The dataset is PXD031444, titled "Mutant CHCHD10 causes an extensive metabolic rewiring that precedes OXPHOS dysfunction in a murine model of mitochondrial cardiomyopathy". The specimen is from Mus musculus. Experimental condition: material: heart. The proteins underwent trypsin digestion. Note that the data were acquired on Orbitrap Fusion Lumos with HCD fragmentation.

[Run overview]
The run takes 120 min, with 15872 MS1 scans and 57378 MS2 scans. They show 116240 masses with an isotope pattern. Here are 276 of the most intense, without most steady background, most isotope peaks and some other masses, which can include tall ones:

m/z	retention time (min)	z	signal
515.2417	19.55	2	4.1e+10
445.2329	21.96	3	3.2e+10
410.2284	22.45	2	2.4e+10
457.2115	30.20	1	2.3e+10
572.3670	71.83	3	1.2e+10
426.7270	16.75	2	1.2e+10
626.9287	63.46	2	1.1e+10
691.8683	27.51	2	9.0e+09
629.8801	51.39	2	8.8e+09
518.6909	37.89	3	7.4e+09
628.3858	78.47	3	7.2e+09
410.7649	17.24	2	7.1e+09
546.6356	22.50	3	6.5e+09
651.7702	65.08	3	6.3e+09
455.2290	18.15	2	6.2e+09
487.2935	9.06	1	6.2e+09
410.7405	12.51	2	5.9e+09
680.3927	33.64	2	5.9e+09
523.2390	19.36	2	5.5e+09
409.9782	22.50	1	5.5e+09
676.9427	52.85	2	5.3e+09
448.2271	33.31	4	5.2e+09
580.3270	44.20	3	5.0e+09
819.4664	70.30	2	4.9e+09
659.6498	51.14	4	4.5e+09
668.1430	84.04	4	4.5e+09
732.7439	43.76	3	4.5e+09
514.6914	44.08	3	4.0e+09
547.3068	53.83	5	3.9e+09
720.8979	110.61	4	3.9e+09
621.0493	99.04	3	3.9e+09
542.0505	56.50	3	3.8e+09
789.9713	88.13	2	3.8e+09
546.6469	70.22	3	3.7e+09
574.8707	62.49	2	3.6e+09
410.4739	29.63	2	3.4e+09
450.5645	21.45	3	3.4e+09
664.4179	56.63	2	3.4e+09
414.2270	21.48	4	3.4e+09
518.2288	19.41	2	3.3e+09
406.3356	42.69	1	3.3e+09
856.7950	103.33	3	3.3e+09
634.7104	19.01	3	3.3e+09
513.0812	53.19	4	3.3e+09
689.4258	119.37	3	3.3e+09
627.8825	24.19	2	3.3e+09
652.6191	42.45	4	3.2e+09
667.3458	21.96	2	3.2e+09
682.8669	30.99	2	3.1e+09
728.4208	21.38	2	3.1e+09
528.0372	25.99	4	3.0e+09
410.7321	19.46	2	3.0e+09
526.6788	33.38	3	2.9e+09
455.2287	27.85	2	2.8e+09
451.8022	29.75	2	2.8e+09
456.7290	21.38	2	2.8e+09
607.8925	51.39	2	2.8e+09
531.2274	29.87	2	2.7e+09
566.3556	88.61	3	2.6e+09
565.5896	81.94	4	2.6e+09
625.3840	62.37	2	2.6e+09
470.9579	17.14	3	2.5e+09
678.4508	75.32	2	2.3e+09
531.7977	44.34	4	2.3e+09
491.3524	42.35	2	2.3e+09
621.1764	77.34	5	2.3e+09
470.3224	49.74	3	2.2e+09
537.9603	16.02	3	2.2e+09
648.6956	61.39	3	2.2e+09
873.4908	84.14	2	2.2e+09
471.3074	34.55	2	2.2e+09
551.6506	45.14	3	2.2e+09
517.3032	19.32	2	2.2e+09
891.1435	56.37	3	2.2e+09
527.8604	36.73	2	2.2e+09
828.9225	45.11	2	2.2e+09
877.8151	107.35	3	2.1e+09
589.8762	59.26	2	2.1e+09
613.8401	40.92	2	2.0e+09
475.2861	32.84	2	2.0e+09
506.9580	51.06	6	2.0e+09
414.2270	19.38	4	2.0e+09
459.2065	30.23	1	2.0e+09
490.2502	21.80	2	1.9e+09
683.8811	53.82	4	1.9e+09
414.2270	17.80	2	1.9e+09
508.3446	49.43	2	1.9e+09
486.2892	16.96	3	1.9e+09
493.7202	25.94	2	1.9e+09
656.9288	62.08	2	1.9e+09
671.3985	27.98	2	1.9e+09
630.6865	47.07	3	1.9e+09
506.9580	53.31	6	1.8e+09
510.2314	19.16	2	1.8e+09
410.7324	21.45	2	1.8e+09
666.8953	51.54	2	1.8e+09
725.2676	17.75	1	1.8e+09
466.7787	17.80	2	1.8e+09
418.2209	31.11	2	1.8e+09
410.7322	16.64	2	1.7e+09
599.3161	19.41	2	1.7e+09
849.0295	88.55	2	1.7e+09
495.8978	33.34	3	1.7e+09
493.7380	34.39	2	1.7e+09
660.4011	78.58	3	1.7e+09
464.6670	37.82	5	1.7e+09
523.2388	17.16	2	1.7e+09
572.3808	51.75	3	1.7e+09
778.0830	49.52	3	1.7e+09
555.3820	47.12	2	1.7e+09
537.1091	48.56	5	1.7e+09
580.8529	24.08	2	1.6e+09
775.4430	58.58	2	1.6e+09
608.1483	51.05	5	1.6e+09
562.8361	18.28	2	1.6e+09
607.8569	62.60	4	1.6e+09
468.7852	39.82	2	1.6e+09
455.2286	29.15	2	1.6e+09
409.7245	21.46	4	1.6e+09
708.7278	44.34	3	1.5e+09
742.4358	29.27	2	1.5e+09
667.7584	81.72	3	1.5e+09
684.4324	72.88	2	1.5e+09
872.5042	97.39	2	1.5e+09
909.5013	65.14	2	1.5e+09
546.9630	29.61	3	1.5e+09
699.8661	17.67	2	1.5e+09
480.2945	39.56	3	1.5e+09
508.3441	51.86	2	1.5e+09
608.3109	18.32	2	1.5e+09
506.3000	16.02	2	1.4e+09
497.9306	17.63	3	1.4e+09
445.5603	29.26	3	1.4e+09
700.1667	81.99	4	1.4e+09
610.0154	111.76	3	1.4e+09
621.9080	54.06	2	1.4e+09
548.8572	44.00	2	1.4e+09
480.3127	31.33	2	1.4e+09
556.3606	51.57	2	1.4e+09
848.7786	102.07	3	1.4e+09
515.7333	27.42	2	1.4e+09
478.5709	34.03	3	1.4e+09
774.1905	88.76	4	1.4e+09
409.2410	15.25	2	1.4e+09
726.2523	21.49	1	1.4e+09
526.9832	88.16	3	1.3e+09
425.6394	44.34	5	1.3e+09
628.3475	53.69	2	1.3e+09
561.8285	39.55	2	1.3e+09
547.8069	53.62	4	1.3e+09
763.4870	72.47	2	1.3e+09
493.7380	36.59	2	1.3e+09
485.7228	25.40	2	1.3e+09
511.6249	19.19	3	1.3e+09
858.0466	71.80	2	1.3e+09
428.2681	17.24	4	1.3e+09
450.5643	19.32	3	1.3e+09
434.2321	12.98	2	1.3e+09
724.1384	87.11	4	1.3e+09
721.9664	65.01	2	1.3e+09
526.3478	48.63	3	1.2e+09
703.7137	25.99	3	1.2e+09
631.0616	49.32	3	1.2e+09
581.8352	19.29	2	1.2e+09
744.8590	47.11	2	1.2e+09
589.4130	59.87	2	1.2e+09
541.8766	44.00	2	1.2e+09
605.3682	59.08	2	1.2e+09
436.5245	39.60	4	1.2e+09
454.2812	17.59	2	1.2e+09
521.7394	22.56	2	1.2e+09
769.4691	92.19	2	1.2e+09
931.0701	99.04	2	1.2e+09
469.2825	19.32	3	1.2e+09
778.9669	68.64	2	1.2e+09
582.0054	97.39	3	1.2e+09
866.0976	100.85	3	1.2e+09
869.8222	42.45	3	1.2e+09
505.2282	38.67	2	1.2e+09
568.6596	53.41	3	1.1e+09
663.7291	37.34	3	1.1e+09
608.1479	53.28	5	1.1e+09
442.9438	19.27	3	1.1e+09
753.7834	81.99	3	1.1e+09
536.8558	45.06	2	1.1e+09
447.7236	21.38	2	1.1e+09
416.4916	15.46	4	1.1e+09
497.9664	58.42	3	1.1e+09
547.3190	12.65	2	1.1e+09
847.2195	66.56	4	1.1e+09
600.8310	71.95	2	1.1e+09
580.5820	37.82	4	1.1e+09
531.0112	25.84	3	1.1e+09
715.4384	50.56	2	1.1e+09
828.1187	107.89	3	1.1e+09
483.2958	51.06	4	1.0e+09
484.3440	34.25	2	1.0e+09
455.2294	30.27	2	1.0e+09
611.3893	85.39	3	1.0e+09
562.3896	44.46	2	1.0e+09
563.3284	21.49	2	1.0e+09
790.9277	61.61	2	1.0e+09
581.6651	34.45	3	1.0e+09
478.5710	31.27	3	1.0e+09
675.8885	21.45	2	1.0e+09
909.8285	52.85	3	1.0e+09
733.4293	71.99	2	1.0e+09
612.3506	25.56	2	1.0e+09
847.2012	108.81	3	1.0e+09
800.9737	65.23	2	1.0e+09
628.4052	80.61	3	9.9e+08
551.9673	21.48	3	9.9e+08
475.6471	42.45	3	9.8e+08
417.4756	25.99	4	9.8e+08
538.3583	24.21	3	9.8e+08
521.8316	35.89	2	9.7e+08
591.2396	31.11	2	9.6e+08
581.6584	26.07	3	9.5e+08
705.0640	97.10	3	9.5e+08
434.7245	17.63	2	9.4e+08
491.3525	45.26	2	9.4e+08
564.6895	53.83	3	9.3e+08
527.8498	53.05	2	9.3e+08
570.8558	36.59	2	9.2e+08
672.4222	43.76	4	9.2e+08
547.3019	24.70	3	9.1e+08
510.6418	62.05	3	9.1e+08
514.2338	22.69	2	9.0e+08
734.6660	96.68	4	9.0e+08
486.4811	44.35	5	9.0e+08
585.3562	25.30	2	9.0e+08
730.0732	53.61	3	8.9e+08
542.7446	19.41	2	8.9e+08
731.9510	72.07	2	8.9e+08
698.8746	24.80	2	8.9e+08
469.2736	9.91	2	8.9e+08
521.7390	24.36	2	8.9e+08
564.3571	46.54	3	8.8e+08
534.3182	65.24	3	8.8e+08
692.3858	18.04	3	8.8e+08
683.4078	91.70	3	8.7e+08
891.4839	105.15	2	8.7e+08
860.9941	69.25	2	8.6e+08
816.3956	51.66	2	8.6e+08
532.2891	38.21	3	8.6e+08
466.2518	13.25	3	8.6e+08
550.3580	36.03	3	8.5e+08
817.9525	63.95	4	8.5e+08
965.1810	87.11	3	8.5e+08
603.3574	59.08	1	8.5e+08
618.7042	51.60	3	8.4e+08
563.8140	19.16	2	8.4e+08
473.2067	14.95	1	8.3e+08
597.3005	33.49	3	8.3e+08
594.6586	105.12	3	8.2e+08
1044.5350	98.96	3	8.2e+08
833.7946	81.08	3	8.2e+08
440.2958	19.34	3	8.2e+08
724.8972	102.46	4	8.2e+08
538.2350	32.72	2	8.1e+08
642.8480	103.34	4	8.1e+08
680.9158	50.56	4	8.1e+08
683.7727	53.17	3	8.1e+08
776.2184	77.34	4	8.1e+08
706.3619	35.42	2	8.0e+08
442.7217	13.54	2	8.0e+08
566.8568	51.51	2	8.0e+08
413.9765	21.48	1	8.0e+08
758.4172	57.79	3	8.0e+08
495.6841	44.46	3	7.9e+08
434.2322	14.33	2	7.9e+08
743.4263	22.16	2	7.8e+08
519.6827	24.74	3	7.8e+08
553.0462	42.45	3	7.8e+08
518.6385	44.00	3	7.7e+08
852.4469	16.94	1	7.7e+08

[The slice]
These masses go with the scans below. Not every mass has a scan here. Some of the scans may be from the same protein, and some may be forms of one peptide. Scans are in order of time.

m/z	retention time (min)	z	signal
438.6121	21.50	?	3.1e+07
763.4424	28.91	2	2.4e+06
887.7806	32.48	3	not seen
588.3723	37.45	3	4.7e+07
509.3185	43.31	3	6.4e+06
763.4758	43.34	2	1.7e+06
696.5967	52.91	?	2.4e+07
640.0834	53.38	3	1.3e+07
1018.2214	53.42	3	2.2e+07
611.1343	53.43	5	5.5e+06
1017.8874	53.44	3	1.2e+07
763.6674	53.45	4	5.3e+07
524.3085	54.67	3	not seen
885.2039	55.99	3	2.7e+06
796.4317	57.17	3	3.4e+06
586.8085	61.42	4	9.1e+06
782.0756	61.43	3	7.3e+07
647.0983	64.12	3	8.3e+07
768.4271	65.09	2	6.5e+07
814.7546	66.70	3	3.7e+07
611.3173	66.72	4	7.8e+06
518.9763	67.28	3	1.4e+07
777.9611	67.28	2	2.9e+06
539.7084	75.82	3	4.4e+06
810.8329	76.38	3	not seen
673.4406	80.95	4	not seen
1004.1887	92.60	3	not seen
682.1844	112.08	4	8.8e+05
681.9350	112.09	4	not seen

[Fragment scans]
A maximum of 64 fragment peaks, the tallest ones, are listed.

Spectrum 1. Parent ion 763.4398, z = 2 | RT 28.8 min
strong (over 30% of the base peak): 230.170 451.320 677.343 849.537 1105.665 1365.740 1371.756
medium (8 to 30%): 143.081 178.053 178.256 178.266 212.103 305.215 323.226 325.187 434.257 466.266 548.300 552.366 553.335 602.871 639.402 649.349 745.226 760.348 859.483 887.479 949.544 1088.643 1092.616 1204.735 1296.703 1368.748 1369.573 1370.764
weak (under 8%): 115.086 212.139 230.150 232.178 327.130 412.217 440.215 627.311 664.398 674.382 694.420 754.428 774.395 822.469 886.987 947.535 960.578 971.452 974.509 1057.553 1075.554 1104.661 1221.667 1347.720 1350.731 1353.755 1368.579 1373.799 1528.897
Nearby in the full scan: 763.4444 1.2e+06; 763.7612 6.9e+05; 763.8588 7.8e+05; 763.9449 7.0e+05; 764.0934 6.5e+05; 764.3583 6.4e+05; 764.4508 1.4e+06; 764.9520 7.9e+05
Putative peptide: (tmtpro)-ENEPLSTK(tmtpro)
Confidence: 99%
Source protein: Titin (Ttn, A2ASS6)
Peak annotations: 451.320 is y(1); 552.366 is y(2); 639.402 is y(3); 849.537 is y(5); 1092.616 is y(7); 434.257 is b(1); 548.300 is b(2); 677.343 is b(3); 774.395 is b(4); 887.479 is b(5); 974.509 is b(6); 1075.554 is b(7); 1057.553 is b(7)-H2O; 649.349 is a(3); 859.483 is a(5); 754.428 is precursor-H2O++; 305.215 is whole tag

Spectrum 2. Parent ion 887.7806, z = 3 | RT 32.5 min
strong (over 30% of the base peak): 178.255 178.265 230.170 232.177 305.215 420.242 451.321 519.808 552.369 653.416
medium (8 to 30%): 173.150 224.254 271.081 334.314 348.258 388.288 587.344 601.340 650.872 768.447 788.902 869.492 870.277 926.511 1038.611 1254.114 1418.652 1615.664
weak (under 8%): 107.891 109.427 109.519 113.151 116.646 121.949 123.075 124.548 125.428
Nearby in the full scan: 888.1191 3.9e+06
Putative peptide: (tmtpro)-DK(tmtpro)GEYVC(cam)DC(cam)GTDTTK(tmtpro)
Confidence: 99%
Source protein: Titin (Ttn, A2ASS6)
Peak annotations: 451.321 is y(1); 552.369 is y(2); 653.416 is y(3); 768.447 is y(4); 869.492 is y(5); 926.511 is y(6); 420.242 is b(1); 1038.611 is b(4); 519.808 is b(4)++; 601.340 is b(5)++; 650.872 is b(6)++; 305.215 is whole tag

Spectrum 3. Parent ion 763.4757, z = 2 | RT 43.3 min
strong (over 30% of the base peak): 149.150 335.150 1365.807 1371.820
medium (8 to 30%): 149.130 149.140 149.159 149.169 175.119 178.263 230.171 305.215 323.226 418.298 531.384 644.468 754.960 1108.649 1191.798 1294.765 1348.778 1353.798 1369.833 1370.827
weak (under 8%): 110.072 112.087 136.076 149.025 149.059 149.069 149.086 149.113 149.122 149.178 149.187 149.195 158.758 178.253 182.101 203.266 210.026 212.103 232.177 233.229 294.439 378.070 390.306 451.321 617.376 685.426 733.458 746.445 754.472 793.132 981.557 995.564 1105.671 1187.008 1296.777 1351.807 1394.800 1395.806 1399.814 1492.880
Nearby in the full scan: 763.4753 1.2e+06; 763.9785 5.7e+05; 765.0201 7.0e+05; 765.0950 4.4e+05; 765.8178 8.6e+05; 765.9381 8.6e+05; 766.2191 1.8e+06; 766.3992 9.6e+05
Putative peptide: (tmtpro)-LIIK(tmtpro)DC(cam)R
Confidence: 95%
Source protein: Titin (Ttn, A2ASS6)
Peak annotations: 175.119 is y(1); 335.150 is y(2); 995.564 is y(5); 1108.649 is y(6); 418.298 is b(1); 531.384 is b(2); 644.468 is b(3); 1191.798 is b(5); 390.306 is a(1); 754.472 is precursor-H2O++; 754.960 is precursor-NH3++; 112.087 is imm. R-NH3; 305.215 is whole tag

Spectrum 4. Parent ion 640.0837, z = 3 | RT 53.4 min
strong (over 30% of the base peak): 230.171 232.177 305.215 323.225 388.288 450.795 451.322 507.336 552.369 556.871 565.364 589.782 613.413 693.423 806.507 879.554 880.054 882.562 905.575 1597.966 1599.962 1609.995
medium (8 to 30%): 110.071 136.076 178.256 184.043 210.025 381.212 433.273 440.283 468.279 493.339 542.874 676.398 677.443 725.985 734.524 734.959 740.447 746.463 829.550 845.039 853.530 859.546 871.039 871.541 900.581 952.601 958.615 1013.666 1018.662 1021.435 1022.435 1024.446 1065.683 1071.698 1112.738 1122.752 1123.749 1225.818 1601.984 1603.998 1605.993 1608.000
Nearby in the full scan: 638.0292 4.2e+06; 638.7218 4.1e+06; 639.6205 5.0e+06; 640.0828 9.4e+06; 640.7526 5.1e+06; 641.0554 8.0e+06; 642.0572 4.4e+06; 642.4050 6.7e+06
Putative peptide: (tmtpro)-YK(tmtpro)IVLQNK(tmtpro)
Confidence: 99%
Source protein: Titin (Ttn, A2ASS6)
Peak annotations: 451.322 is y(1); 565.364 is y(2); 693.423 is y(3); 806.507 is y(4); 905.575 is y(5); 1018.662 is y(6); 725.985 is y(7)++; 468.279 is b(1); 900.581 is b(2); 450.795 is b(2)++; 1013.666 is b(3); 507.336 is b(3)++; 1112.738 is b(4); 556.871 is b(4)++; 1225.818 is b(5); 613.413 is b(5)++; 677.443 is b(6)++; 676.398 is y(3)-NH3; 440.283 is a(1); 136.076 is imm. Y; 305.215 is whole tag

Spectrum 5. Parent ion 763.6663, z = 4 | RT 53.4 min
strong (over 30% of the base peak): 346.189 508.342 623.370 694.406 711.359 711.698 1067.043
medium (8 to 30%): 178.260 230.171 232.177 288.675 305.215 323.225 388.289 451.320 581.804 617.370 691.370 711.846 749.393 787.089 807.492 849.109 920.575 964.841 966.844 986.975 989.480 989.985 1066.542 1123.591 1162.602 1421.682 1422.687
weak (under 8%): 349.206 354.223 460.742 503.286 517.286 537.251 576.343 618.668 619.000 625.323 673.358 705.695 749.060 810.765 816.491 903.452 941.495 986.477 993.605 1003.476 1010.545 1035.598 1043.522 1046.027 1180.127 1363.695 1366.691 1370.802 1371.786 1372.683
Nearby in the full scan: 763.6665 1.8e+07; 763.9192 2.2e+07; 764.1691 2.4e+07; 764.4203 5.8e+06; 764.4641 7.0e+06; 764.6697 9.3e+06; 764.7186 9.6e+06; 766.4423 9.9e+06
Putative peptide: (tmtpro)-RDDQTLESGDK(tmtpro)YDIIADGK(tmtpro)
Confidence: 99%
Source protein: Titin (Ttn, A2ASS6)
Peak annotations: 451.320 is y(1); 508.342 is y(2); 623.370 is y(3); 694.406 is y(4); 807.492 is y(5); 920.575 is y(6); 1035.598 is y(7); 576.343 is b(2); 288.675 is b(2)++; 691.370 is b(3); 346.189 is b(3)++; 460.742 is b(5)++; 517.286 is b(6)++; 1162.602 is b(7); 581.804 is b(7)++; 625.323 is b(8)++; 1421.682 is b(10); 618.668 is b(11)+++; 1066.542 is b(13)++; 749.060 is b(14)+++; 673.358 is b(3)-H2O; 903.452 is b(5)-NH3; 305.215 is whole tag; 619.000 is b(11)+++ iso1; 1422.687 is b(10) iso1

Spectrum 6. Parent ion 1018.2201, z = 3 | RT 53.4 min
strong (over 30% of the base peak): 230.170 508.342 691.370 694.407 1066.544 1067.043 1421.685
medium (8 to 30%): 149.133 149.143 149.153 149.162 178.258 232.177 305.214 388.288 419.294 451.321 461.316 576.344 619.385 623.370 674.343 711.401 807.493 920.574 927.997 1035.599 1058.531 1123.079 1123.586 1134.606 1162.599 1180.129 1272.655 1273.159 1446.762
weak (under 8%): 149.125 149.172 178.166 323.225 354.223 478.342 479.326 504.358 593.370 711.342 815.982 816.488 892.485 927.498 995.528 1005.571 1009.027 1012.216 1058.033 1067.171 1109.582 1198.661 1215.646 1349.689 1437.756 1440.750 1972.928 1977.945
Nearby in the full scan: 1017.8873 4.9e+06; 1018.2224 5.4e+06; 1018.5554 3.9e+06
Putative peptide: (tmtpro)-RDDQTLESGDK(tmtpro)YDIIADGK(tmtpro) as its M+1 isotope
Confidence: 99%
Source protein: Titin (Ttn, A2ASS6)
Peak annotations: 451.321 is y(1); 508.342 is y(2); 623.370 is y(3); 694.407 is y(4); 807.493 is y(5); 920.574 is y(6); 1035.599 is y(7); 1198.661 is y(8); 815.982 is y(9)++; 461.316 is b(1); 576.344 is b(2); 691.370 is b(3); 1162.599 is b(7); 1421.685 is b(10); 711.342 is b(10)++; 927.498 is b(11)++; 1009.027 is b(12)++; 1066.544 is b(13)++; 1123.079 is b(14)++; 1272.655 is b(17)++; 674.343 is b(3)-NH3; 1058.033 is b(13)-NH3++; 1134.606 is a(7); 1012.216 is precursor-NH3+++; 711.401 is int DK(tmtpro)Y; 305.214 is whole tag; 816.488 is y(9)++ iso1; 927.997 is b(11)++ iso1; 1058.531 is b(13)-NH3++ iso1; 1067.043 is b(13)++ iso1; 1123.586 is b(14)++ iso1; 1273.159 is b(17)++ iso1

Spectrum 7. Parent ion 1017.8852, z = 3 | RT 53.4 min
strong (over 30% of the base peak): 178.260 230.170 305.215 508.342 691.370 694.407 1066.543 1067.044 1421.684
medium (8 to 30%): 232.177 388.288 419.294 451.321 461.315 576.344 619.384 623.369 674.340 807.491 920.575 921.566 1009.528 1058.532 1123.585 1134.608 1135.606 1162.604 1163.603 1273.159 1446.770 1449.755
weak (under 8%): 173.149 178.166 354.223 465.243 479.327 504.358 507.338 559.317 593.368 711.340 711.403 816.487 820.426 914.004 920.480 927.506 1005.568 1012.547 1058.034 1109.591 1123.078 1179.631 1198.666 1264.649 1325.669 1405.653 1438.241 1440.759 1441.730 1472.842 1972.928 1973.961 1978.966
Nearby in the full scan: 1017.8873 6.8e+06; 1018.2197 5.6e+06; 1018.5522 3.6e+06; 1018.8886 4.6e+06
The same neutral mass as scan 5, in a different charge state and at about the same time. The peaks in common include that scan's b(10), b(13)++, y(1), y(2), y(3), y(4), y(5) and y(6).
Putative peptide: (tmtpro)-RDDQTLESGDK(tmtpro)YDIIADGK(tmtpro)
Confidence: 99%
Source protein: Titin (Ttn, A2ASS6)
Peak annotations: 451.321 is y(1); 508.342 is y(2); 623.369 is y(3); 694.407 is y(4); 807.491 is y(5); 920.575 is y(6); 1198.666 is y(8); 461.315 is b(1); 576.344 is b(2); 691.370 is b(3); 920.480 is b(5); 1162.604 is b(7); 1421.684 is b(10); 711.340 is b(10)++; 927.506 is b(11)++; 1066.543 is b(13)++; 1123.078 is b(14)++; 1179.631 is b(15)++; 559.317 is b(2)-NH3; 674.340 is b(3)-NH3; 1058.034 is b(13)-NH3++; 1134.608 is a(7); 711.403 is int DK(tmtpro)Y; 305.215 is whole tag; 1058.532 is b(13)-NH3++ iso1; 1135.606 is a(7) iso1; 1163.603 is b(7) iso1

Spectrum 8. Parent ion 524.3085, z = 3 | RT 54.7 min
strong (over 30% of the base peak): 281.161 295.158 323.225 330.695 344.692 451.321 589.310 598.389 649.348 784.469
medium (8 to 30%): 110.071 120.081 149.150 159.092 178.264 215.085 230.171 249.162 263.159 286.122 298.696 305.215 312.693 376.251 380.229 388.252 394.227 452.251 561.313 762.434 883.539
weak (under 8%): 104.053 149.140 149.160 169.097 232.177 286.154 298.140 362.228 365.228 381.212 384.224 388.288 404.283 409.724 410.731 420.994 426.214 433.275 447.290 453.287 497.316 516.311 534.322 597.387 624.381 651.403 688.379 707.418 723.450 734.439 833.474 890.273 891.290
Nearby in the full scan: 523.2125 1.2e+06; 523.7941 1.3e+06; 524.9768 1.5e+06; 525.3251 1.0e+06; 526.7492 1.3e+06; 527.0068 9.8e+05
Putative peptide: (tmtpro)-M(ox)HVVWFK(tmtpro)
Confidence: 99%
Source protein: Titin (Ttn, A2ASS6)
Peak annotations: 451.321 is y(1); 598.389 is y(2); 784.469 is y(3); 883.539 is y(4); 452.251 is b(1); 589.310 is b(2); 295.158 is b(2)++; 688.379 is b(3); 344.692 is b(3)++; 394.227 is b(4)++; 384.224 is y(3)-NH3++; 286.154 is b(2)-H2O++; 624.381 is b(3)-CH4SO; 723.450 is b(4)-CH4SO; 561.313 is a(2); 104.053 is imm. M; 110.071 is imm. H; 120.081 is imm. F; 159.092 is imm. W; 305.215 is whole tag

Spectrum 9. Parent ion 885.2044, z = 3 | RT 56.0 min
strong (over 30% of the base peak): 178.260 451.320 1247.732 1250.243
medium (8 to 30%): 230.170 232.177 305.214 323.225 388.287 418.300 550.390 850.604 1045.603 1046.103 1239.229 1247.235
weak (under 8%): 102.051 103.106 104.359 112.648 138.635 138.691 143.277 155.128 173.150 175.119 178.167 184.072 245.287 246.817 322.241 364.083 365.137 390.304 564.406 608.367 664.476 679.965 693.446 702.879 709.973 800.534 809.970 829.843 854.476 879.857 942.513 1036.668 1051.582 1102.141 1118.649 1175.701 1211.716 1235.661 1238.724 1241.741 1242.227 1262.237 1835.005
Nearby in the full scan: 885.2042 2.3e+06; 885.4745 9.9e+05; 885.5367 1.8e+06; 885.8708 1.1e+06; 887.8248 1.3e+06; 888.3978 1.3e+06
Putative peptide: (tmtpro)-LK(tmtpro)GELLRPSPTC(cam)EIK(tmtpro)
Confidence: 99%
Source protein: Titin (Ttn, A2ASS6)
Peak annotations: 451.320 is y(1); 564.406 is y(2); 693.446 is y(3); 1051.582 is y(6); 1235.661 is y(8); 1118.649 is y(14)++; 418.300 is b(1); 850.604 is b(2); 1036.668 is b(4); 709.973 is b(7)++; 1045.603 is b(13)++; 1102.141 is b(14)++; 390.304 is a(1); 305.214 is whole tag; 1046.103 is b(13)++ iso1

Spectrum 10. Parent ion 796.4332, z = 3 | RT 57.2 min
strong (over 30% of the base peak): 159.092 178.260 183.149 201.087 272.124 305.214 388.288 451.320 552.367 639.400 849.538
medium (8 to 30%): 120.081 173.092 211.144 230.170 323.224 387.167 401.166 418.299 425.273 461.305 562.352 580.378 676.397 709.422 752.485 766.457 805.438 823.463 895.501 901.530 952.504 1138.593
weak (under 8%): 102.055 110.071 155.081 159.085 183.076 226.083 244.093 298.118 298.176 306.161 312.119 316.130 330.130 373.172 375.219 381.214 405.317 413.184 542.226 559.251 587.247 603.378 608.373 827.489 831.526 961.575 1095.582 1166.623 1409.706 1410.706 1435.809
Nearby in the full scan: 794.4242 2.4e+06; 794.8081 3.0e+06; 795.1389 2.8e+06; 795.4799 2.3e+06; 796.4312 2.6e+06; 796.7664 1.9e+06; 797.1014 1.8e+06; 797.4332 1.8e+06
Compared with scan 1, the neutral mass is about 861.41 Da heavier. Recurring here: scan 1's y(1), y(2), y(3) and y(5). Moved by the same mass: scan 1's b(2) to 1409.706 (b(9) here).
Putative peptide: AEAEWFK(tmtpro)ENEPLSTK(tmtpro)
Confidence: 99%
Source protein: Titin (Ttn, A2ASS6)
Peak annotations: 451.320 is y(1); 552.367 is y(2); 639.400 is y(3); 752.485 is y(4); 849.538 is y(5); 425.273 is y(5)++; 827.489 is y(9)++; 201.087 is b(2); 272.124 is b(3); 401.166 is b(4); 587.247 is b(5); 1166.623 is b(7); 1409.706 is b(9); 831.526 is y(5)-H2O; 183.076 is b(2)-H2O; 173.092 is a(2); 373.172 is a(4); 559.251 is a(5); 183.149 is int PL-CO; 211.144 is int PL; 226.083 is int EN-H2O; 244.093 is int EN; 298.118 is int EW-H2O; 298.176 is int PLS; 312.119 is int EAE-H2O; 316.130 is int EW; 330.130 is int EAE; 387.167 is int AEW; 562.352 is int K(tmtpro)E; 580.378 is int FK(tmtpro); 676.397 is int K(tmtpro)EN; 709.422 is int FK(tmtpro)E; 766.457 is int WFK(tmtpro); 805.438 is int K(tmtpro)ENE; 823.463 is int FK(tmtpro)EN; 895.501 is int EWFK(tmtpro); 102.055 is imm. E; 120.081 is imm. F; 159.092 is imm. W; 305.214 is whole tag; 1410.706 is b(9) iso1

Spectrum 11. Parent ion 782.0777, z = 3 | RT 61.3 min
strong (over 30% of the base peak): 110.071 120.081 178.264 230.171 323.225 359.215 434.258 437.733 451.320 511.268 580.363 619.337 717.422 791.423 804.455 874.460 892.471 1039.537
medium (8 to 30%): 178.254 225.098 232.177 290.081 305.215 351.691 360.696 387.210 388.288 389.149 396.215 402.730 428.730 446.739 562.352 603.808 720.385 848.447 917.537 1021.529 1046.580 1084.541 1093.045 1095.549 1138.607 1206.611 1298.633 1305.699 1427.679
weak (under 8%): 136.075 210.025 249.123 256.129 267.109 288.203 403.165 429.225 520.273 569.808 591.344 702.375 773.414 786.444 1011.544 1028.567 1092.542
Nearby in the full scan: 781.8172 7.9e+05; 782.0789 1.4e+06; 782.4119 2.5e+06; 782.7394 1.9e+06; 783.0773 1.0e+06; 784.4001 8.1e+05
Putative peptide: (tmtpro)-EGQTATFVC(cam)ELSHEK(tmtpro)
Confidence: 99%
Source protein: Titin (Ttn, A2ASS6)
Peak annotations: 451.320 is y(1); 580.363 is y(2); 717.422 is y(3); 359.215 is y(3)++; 804.455 is y(4); 402.730 is y(4)++; 917.537 is y(5); 1046.580 is y(6); 1206.611 is y(7); 603.808 is y(7)++; 434.258 is b(1); 619.337 is b(3); 720.385 is b(4); 791.423 is b(5); 892.471 is b(6); 1039.537 is b(7); 1138.607 is b(8); 1298.633 is b(9); 1427.679 is b(10); 562.352 is y(2)-H2O; 786.444 is y(4)-H2O; 1028.567 is y(6)-H2O; 702.375 is b(4)-H2O; 773.414 is b(5)-H2O; 874.460 is b(6)-H2O; 1021.529 is b(7)-H2O; 591.344 is a(3); 1011.544 is a(7); 225.098 is int SH; 249.123 is int TF; 267.109 is int HE; 290.081 is int C(cam)E; 389.149 is int VC(cam)E; 403.165 is int C(cam)EL; 110.071 is imm. H; 120.081 is imm. F; 305.215 is whole tag

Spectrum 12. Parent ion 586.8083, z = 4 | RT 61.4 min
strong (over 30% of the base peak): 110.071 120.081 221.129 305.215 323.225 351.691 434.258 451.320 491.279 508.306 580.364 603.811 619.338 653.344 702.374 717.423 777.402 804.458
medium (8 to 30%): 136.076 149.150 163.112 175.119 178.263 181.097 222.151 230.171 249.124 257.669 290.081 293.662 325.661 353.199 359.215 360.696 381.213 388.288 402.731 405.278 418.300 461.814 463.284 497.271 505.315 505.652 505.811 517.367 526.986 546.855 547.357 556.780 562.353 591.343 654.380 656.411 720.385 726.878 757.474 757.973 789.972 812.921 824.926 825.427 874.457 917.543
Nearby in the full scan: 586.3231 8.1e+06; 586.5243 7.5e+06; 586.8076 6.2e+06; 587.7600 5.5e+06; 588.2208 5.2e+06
The same neutral mass as scan 11, in a different charge state and at about the same time. The peaks in common include that scan's y(1), y(2), y(3), y(3)++, y(4), y(4)++, y(5) and y(7)++.
Putative peptide: (tmtpro)-EGQTATFVC(cam)ELSHEK(tmtpro)
Confidence: 99%
Source protein: Titin (Ttn, A2ASS6)
Peak annotations: 451.320 is y(1); 580.364 is y(2); 717.423 is y(3); 359.215 is y(3)++; 804.458 is y(4); 402.731 is y(4)++; 917.543 is y(5); 603.811 is y(7)++; 653.344 is y(8)++; 726.878 is y(9)++; 777.402 is y(10)++; 812.921 is y(11)++; 434.258 is b(1); 491.279 is b(2); 619.338 is b(3); 720.385 is b(4); 562.353 is y(2)-H2O; 702.374 is b(4)-H2O; 874.457 is b(6)-H2O; 463.284 is a(2); 591.343 is a(3); 221.129 is int TF-CO; 249.124 is int TF; 290.081 is int C(cam)E; 110.071 is imm. H; 120.081 is imm. F; 305.215 is whole tag

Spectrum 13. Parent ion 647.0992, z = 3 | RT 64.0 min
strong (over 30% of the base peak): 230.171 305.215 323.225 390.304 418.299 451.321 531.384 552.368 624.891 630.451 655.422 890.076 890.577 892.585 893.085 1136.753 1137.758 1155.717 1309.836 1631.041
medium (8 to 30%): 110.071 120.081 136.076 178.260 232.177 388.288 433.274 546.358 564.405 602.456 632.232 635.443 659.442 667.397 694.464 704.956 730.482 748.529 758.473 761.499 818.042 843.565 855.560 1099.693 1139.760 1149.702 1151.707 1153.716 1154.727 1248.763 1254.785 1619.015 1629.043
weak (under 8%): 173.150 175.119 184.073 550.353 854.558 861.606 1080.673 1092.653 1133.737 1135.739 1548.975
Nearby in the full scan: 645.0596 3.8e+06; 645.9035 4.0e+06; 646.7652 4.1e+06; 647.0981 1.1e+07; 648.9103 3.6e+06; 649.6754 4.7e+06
Putative peptide: (tmtpro)-IIVPLK(tmtpro)DTK(tmtpro)
Confidence: 99%
Source protein: Titin (Ttn, A2ASS6)
Peak annotations: 451.321 is y(1); 552.368 is y(2); 667.397 is y(3); 1099.693 is y(4); 550.353 is y(4)++; 1309.836 is y(6); 655.422 is y(6)++; 704.956 is y(7)++; 761.499 is y(8)++; 418.299 is b(1); 531.384 is b(2); 630.451 is b(3); 694.464 is b(7)++; 390.304 is a(1); 602.456 is a(3); 758.473 is int PLK(tmtpro)D; 305.215 is whole tag

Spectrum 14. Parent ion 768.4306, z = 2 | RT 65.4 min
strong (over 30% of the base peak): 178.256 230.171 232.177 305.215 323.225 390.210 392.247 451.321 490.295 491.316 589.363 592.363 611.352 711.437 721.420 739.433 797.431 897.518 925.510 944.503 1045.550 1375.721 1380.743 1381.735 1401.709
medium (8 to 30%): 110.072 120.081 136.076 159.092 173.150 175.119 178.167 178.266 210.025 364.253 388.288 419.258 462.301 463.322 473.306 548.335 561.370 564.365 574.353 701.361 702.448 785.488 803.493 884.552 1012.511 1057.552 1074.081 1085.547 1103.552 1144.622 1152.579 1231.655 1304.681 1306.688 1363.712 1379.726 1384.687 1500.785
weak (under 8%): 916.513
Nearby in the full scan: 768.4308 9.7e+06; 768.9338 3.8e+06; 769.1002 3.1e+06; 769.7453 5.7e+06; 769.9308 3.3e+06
Putative peptide: (tmtpro)-SVTFWC(cam)K(tmtpro)
Confidence: 99%
Source protein: Titin (Ttn, A2ASS6)
Peak annotations: 451.321 is y(1); 611.352 is y(2); 797.431 is y(3); 944.503 is y(4); 1045.550 is y(5); 1144.622 is y(6); 392.247 is b(1); 491.316 is b(2); 592.363 is b(3); 739.433 is b(4); 925.510 is b(5); 1085.547 is b(6); 473.306 is b(2)-H2O; 574.353 is b(3)-H2O; 721.420 is b(4)-H2O; 364.253 is a(1); 463.322 is a(2); 564.365 is a(3); 711.437 is a(4); 897.518 is a(5); 1057.552 is a(6); 120.081 is imm. F; 159.092 is imm. W; 305.215 is whole tag

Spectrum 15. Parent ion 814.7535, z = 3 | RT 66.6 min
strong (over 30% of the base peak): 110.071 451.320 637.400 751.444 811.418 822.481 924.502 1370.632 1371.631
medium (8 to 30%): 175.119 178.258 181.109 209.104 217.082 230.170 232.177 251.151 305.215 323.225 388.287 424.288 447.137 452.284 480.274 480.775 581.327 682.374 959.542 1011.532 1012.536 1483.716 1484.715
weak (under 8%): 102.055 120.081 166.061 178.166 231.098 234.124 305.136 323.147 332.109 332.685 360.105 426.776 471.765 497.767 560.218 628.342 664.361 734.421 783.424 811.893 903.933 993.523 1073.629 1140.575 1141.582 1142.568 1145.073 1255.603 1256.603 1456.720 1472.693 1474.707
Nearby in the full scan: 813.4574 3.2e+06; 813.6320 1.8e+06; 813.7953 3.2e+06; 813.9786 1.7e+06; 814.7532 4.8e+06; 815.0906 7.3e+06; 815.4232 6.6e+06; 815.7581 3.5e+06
Putative peptide: (tmtpro)-FETEISEDDIHANWK(tmtpro)
Confidence: 99%
Source protein: Titin (Ttn, A2ASS6)
Peak annotations: 451.320 is y(1); 637.400 is y(2); 751.444 is y(3); 822.481 is y(4); 959.542 is y(5); 480.274 is y(5)++; 452.284 is b(1); 581.327 is b(2); 682.374 is b(3); 811.418 is b(4); 924.502 is b(5); 1011.532 is b(6); 1140.575 is b(7); 1255.603 is b(8); 1370.632 is b(9); 1483.716 is b(10); 734.421 is y(3)-NH3; 471.765 is y(5)-NH3++; 664.361 is b(3)-H2O; 993.523 is b(6)-H2O; 424.288 is a(1); 783.424 is a(4); 181.109 is int HA-CO; 209.104 is int HA; 217.082 is int SE; 231.098 is int ET; 251.151 is int IH; 323.147 is int HAN; 332.109 is int SED; 360.105 is int EDD; 447.137 is int SEDD; 102.055 is imm. E; 110.071 is imm. H; 120.081 is imm. F; 305.215 is whole tag; 480.775 is y(5)++ iso1; 1012.536 is b(6) iso1; 1141.582 is b(7) iso1; 1256.603 is b(8) iso1; 1371.631 is b(9) iso1; 1484.715 is b(10) iso1

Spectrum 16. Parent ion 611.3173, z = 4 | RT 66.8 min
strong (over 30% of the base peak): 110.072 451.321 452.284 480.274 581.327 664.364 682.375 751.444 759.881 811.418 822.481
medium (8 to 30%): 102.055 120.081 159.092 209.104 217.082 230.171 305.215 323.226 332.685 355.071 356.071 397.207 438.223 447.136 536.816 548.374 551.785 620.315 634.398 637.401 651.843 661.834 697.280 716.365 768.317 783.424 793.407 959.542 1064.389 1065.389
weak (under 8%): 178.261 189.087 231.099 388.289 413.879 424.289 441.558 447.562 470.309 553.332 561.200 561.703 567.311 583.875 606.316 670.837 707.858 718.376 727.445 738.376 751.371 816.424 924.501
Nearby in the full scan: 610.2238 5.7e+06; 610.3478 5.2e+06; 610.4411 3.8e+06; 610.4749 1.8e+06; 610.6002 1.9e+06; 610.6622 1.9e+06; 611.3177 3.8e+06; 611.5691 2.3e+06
Same neutral mass as scan 15, at another charge and at about the same time. The peaks in common include that scan's b(4), b(5), y(1), y(2), y(3), y(4), y(5) and y(5)++.
Putative peptide: (tmtpro)-FETEISEDDIHANWK(tmtpro)
Confidence: 99%
Source protein: Titin (Ttn, A2ASS6)
Peak annotations: 451.321 is y(1); 637.401 is y(2); 751.444 is y(3); 822.481 is y(4); 959.542 is y(5); 480.274 is y(5)++; 536.816 is y(6)++; 651.843 is y(8)++; 716.365 is y(9)++; 759.881 is y(10)++; 816.424 is y(11)++; 452.284 is b(1); 581.327 is b(2); 682.375 is b(3); 811.418 is b(4); 924.501 is b(5); 707.858 is y(9)-NH3++; 751.371 is y(10)-NH3++; 664.364 is b(3)-H2O; 793.407 is b(4)-H2O; 424.289 is a(1); 553.332 is a(2); 783.424 is a(4); 189.087 is int SE-CO; 209.104 is int HA; 217.082 is int SE; 231.099 is int ET; 447.136 is int SEDD; 102.055 is imm. E; 110.072 is imm. H; 120.081 is imm. F; 159.092 is imm. W; 305.215 is whole tag

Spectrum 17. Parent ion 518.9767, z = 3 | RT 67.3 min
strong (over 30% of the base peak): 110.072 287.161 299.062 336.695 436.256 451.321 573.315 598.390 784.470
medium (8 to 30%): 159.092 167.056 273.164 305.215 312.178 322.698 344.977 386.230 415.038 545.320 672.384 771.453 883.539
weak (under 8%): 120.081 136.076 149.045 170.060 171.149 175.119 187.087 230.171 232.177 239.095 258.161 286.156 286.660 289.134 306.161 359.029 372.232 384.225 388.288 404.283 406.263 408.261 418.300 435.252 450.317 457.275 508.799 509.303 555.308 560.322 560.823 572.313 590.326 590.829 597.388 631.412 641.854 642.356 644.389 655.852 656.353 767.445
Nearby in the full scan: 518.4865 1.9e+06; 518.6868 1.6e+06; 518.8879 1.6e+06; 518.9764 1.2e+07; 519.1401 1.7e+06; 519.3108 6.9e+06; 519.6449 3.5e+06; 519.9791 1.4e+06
Relative to scan 8, this peptide measures about 16.00 Da lighter. Recurring here: that scan's y(1), y(2), y(3) and y(4). Moved by the same mass, divided by the ion's charge: scan 8's b(1) to 436.256, b(2) to 573.315, b(2)++ to 287.161, b(3) to 672.384, b(3)++ to 336.695.
Putative peptide: (tmtpro)-MHVVWFK(tmtpro)
Confidence: 99%
Source protein: Titin (Ttn, A2ASS6)
Peak annotations: 451.321 is y(1); 598.390 is y(2); 784.470 is y(3); 883.539 is y(4); 436.256 is b(1); 573.315 is b(2); 287.161 is b(2)++; 672.384 is b(3); 336.695 is b(3)++; 771.453 is b(4); 386.230 is b(4)++; 767.445 is y(3)-NH3; 384.225 is y(3)-NH3++; 555.308 is b(2)-H2O; 408.261 is a(1); 545.320 is a(2); 644.389 is a(3); 258.161 is int VW-CO; 286.156 is int VW; 110.072 is imm. H; 120.081 is imm. F; 159.092 is imm. W; 305.215 is whole tag

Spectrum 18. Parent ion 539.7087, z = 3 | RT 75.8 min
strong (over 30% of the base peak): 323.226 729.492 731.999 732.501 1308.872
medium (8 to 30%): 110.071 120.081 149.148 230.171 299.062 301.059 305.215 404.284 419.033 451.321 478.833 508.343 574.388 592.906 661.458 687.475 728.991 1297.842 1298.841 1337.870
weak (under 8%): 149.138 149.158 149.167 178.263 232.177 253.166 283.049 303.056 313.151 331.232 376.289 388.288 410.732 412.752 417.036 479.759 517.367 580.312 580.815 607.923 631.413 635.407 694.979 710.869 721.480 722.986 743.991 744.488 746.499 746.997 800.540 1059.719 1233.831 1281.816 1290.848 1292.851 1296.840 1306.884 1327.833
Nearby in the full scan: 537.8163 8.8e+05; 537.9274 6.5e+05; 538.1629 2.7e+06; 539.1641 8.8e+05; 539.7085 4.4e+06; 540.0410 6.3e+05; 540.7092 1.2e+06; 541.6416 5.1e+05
Putative peptide: (tmtpro)-VIGLLRPLK(tmtpro)
Confidence: 90%
Source protein: Titin (Ttn, A2ASS6)
Peak annotations: 451.321 is y(1); 661.458 is y(3); 331.232 is y(3)++; 404.284 is b(1); 517.367 is b(2); 574.388 is b(3); 687.475 is b(4); 478.833 is b(6)++; 800.540 is y(4)-NH3; 376.289 is a(1); 305.215 is whole tag

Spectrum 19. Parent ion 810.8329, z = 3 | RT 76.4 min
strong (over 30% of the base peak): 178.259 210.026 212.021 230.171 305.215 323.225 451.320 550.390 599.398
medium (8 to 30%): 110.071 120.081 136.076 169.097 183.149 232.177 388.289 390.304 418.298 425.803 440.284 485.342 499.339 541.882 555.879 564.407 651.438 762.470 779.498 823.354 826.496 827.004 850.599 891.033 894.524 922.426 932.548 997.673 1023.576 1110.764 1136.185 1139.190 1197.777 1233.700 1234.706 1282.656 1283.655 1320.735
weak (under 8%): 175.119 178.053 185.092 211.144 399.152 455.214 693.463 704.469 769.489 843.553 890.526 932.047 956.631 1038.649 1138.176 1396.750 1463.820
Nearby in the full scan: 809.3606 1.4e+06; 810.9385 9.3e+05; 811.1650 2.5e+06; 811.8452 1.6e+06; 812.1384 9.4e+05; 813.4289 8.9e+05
Putative peptide: (tmtpro)-LK(tmtpro)FISPLEDQTVK(tmtpro)
Confidence: 99%
Source protein: Titin (Ttn, A2ASS6)
Peak annotations: 451.320 is y(1); 550.390 is y(2); 651.438 is y(3); 779.498 is y(4); 894.524 is y(5); 1023.576 is y(6); 1233.700 is y(8); 1320.735 is y(9); 418.298 is b(1); 850.599 is b(2); 425.803 is b(2)++; 997.673 is b(3); 499.339 is b(3)++; 1110.764 is b(4); 555.879 is b(4)++; 1197.777 is b(5); 599.398 is b(5)++; 704.469 is b(7)++; 826.496 is b(9)++; 890.526 is b(10)++; 762.470 is y(4)-NH3; 932.047 is b(11)-H2O++; 932.548 is b(11)-NH3++; 390.304 is a(1); 183.149 is int PL-CO; 185.092 is int SP; 211.144 is int PL; 455.214 is int PLED; 693.463 is int K(tmtpro)FI; 120.081 is imm. F; 305.215 is whole tag; 827.004 is b(9)++ iso1; 891.033 is b(10)++ iso1; 1234.706 is y(8) iso1

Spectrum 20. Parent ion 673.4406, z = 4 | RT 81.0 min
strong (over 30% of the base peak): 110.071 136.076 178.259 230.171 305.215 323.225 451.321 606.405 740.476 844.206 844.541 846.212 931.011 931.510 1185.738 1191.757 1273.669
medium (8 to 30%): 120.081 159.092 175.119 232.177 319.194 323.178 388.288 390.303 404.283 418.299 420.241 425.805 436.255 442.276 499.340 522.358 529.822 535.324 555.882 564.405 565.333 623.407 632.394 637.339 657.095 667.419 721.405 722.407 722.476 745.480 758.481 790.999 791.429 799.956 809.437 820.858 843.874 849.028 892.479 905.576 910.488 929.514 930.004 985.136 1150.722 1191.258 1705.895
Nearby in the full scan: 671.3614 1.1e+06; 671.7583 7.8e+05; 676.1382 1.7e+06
Putative peptide: (tmtpro)-LK(tmtpro)FLTPLK(tmtpro)DVTAK(tmtpro)
Confidence: 99%
Source protein: Titin (Ttn, A2ASS6)
Peak annotations: 451.321 is y(1); 522.358 is y(2); 623.407 is y(3); 722.476 is y(4); 740.476 is y(8)++; 790.999 is y(9)++; 758.481 is y(12)+++; 418.299 is b(1); 425.805 is b(2)++; 499.340 is b(3)++; 555.882 is b(4)++; 606.405 is b(5)++; 985.136 is b(9)++; 657.095 is b(9)+++; 390.303 is a(1); 120.081 is imm. F; 305.215 is whole tag

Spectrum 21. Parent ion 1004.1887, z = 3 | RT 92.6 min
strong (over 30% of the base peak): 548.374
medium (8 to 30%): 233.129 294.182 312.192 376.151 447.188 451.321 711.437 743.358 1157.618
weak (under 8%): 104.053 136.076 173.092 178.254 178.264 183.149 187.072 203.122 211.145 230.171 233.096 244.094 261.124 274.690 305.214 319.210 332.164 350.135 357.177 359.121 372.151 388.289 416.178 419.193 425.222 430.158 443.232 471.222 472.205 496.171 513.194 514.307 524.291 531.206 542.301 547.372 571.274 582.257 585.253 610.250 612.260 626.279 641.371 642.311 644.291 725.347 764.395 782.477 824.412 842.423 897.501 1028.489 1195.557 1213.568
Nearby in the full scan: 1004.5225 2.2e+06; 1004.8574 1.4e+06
Putative peptide: TADQDLVVDAGQPLTMVVPYDAYPK(tmtpro)
Confidence: 99%
Source protein: Titin (Ttn, A2ASS6)
Peak annotations: 451.321 is y(1); 548.374 is y(2); 274.690 is y(2)++; 711.437 is y(3); 782.477 is y(4); 897.501 is y(5); 1157.618 is y(7); 173.092 is b(2); 416.178 is b(4); 531.206 is b(5); 644.291 is b(6); 743.358 is b(7); 842.423 is b(8); 1028.489 is b(10); 1213.568 is b(12); 513.194 is b(5)-H2O; 626.279 is b(6)-H2O; 725.347 is b(7)-H2O; 824.412 is b(8)-H2O; 1195.557 is b(12)-H2O; 183.149 is int PL-CO; 187.072 is int AD; 211.145 is int PL; 233.096 is int TM; 233.129 is int PY-CO; 244.094 is int DQ; 261.124 is int PY; 294.182 is int PLT-H2O; 312.192 is int PLT; 332.164 is int TMV; 350.135 is int YDA; 357.177 is int QDL; 359.121 is int DQD; 372.151 is int DAGQ; 376.151 is int PYD; 430.158 is int ADQD; 443.232 is int PLTM; 447.188 is int PYDA; 472.205 is int DQDL; 542.301 is int PLTMV; 610.250 is int PYDAY; 641.371 is int PLTMVV; 104.053 is imm. M; 136.076 is imm. Y; 305.214 is whole tag

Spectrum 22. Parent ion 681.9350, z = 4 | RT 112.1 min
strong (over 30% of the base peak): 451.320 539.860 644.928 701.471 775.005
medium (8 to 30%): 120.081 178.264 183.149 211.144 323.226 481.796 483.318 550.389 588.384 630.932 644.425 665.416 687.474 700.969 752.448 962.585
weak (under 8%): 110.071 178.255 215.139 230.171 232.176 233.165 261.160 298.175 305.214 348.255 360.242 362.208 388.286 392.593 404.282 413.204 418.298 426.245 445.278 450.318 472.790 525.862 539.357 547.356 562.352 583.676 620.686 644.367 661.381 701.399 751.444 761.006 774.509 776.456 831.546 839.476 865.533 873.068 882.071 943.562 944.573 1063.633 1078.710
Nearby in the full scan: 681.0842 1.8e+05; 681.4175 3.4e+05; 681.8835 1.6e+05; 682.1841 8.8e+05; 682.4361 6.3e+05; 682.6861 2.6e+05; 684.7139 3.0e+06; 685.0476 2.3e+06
Putative peptide: (tmtpro)-VK(tmtpro)ELPLIFITPLSDVK(tmtpro)
Confidence: 99%
Source protein: Titin (Ttn, A2ASS6)
Peak annotations: 451.320 is y(1); 550.389 is y(2); 665.416 is y(3); 752.448 is y(4); 865.533 is y(5); 962.585 is y(6); 481.796 is y(6)++; 1063.633 is y(7); 404.282 is b(1); 483.318 is b(3)++; 1078.710 is b(4); 539.860 is b(4)++; 588.384 is b(5)++; 644.928 is b(6)++; 701.471 is b(7)++; 775.005 is b(8)++; 831.546 is b(9)++; 882.071 is b(10)++; 944.573 is y(6)-H2O; 472.790 is y(6)-H2O++; 873.068 is b(10)-H2O++; 183.149 is int LP-CO; 211.144 is int LP; 215.139 is int IT; 233.165 is int IF-CO; 261.160 is int IF; 298.175 is int PLS; 362.208 is int FIT; 413.204 is int PLSD; 562.352 is int K(tmtpro)E; 120.081 is imm. F; 305.214 is whole tag

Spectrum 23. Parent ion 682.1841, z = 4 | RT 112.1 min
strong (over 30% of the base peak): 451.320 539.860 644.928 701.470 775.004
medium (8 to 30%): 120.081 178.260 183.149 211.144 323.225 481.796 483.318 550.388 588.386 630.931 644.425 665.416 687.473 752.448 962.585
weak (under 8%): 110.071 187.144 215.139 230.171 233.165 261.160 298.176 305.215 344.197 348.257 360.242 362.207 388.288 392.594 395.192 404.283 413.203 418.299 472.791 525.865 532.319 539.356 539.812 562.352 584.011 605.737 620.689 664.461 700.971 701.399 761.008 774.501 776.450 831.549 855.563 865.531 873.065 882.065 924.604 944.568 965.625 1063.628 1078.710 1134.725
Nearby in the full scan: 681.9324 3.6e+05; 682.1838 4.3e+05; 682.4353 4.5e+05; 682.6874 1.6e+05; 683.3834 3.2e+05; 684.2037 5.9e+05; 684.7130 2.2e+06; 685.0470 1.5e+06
Putative peptide: (tmtpro)-VK(tmtpro)ELPLIFITPLSDVK(tmtpro) as its M+1 isotope
Confidence: 99%
Source protein: Titin (Ttn, A2ASS6)
Peak annotations: 451.320 is y(1); 550.388 is y(2); 665.416 is y(3); 752.448 is y(4); 865.531 is y(5); 962.585 is y(6); 481.796 is y(6)++; 1063.628 is y(7); 532.319 is y(7)++; 404.283 is b(1); 965.625 is b(3); 483.318 is b(3)++; 1078.710 is b(4); 539.860 is b(4)++; 588.386 is b(5)++; 644.928 is b(6)++; 701.470 is b(7)++; 775.004 is b(8)++; 831.549 is b(9)++; 882.065 is b(10)++; 944.568 is y(6)-H2O; 472.791 is y(6)-H2O++; 873.065 is b(10)-H2O++; 183.149 is int LP-CO; 187.144 is int IT-CO; 211.144 is int LP; 215.139 is int IT; 233.165 is int IF-CO; 261.160 is int IF; 298.176 is int PLS; 344.197 is int FIT-H2O; 362.207 is int FIT; 413.203 is int PLSD; 562.352 is int K(tmtpro)E; 120.081 is imm. F; 305.215 is whole tag

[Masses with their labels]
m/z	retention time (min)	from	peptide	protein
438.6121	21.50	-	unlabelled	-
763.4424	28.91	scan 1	(tmtpro)-ENEPLSTK(tmtpro)	Ttn
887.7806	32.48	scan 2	(tmtpro)-DK(tmtpro)GEYVC(cam)DC(cam)GTDTTK(tmtpro)	Ttn
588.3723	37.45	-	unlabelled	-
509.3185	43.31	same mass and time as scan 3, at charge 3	(tmtpro)-LIIK(tmtpro)DC(cam)R	Ttn
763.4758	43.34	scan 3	(tmtpro)-LIIK(tmtpro)DC(cam)R	Ttn
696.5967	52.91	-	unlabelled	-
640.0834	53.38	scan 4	(tmtpro)-YK(tmtpro)IVLQNK(tmtpro)	Ttn
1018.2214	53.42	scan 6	(tmtpro)-RDDQTLESGDK(tmtpro)YDIIADGK(tmtpro) as its M+1 isotope	Ttn
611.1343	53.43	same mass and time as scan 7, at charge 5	(tmtpro)-RDDQTLESGDK(tmtpro)YDIIADGK(tmtpro)	Ttn
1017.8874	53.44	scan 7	(tmtpro)-RDDQTLESGDK(tmtpro)YDIIADGK(tmtpro)	Ttn
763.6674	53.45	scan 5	(tmtpro)-RDDQTLESGDK(tmtpro)YDIIADGK(tmtpro)	Ttn
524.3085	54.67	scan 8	(tmtpro)-M(ox)HVVWFK(tmtpro)	Ttn
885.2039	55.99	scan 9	(tmtpro)-LK(tmtpro)GELLRPSPTC(cam)EIK(tmtpro)	Ttn
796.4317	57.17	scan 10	AEAEWFK(tmtpro)ENEPLSTK(tmtpro)	Ttn
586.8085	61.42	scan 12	(tmtpro)-EGQTATFVC(cam)ELSHEK(tmtpro)	Ttn
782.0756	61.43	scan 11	(tmtpro)-EGQTATFVC(cam)ELSHEK(tmtpro)	Ttn
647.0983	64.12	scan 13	(tmtpro)-IIVPLK(tmtpro)DTK(tmtpro)	Ttn
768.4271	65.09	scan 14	(tmtpro)-SVTFWC(cam)K(tmtpro)	Ttn
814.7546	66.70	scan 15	(tmtpro)-FETEISEDDIHANWK(tmtpro)	Ttn
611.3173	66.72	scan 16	(tmtpro)-FETEISEDDIHANWK(tmtpro)	Ttn
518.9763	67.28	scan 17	(tmtpro)-MHVVWFK(tmtpro)	Ttn
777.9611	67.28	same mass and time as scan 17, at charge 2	(tmtpro)-MHVVWFK(tmtpro)	Ttn
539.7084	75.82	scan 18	(tmtpro)-VIGLLRPLK(tmtpro)	Ttn
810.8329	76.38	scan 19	(tmtpro)-LK(tmtpro)FISPLEDQTVK(tmtpro)	Ttn
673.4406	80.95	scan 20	(tmtpro)-LK(tmtpro)FLTPLK(tmtpro)DVTAK(tmtpro)	Ttn
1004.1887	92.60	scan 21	TADQDLVVDAGQPLTMVVPYDAYPK(tmtpro)	Ttn
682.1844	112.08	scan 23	(tmtpro)-VK(tmtpro)ELPLIFITPLSDVK(tmtpro) as its M+1 isotope	Ttn
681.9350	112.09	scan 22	(tmtpro)-VK(tmtpro)ELPLIFITPLSDVK(tmtpro)	Ttn

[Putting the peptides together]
- Scans 1, 2, 3, 4, 5, 6, 7, 8, 9, 10, 11, 12, 13, 14, 15, 16, 17, 18, 19, 20, 21, 22 and 23: 17 peptides of Titin (Ttn, A2ASS6). These scans cover residues 13220-13234, 13363-13397, 13516-13530, 13624-13639, 13718-13730, 13915-13929, 13984-13992, 14375-14393, 14431-14439, 14539-14545, 14668-14674, 14793-14832 and 14856-14863 of its 35213 residues.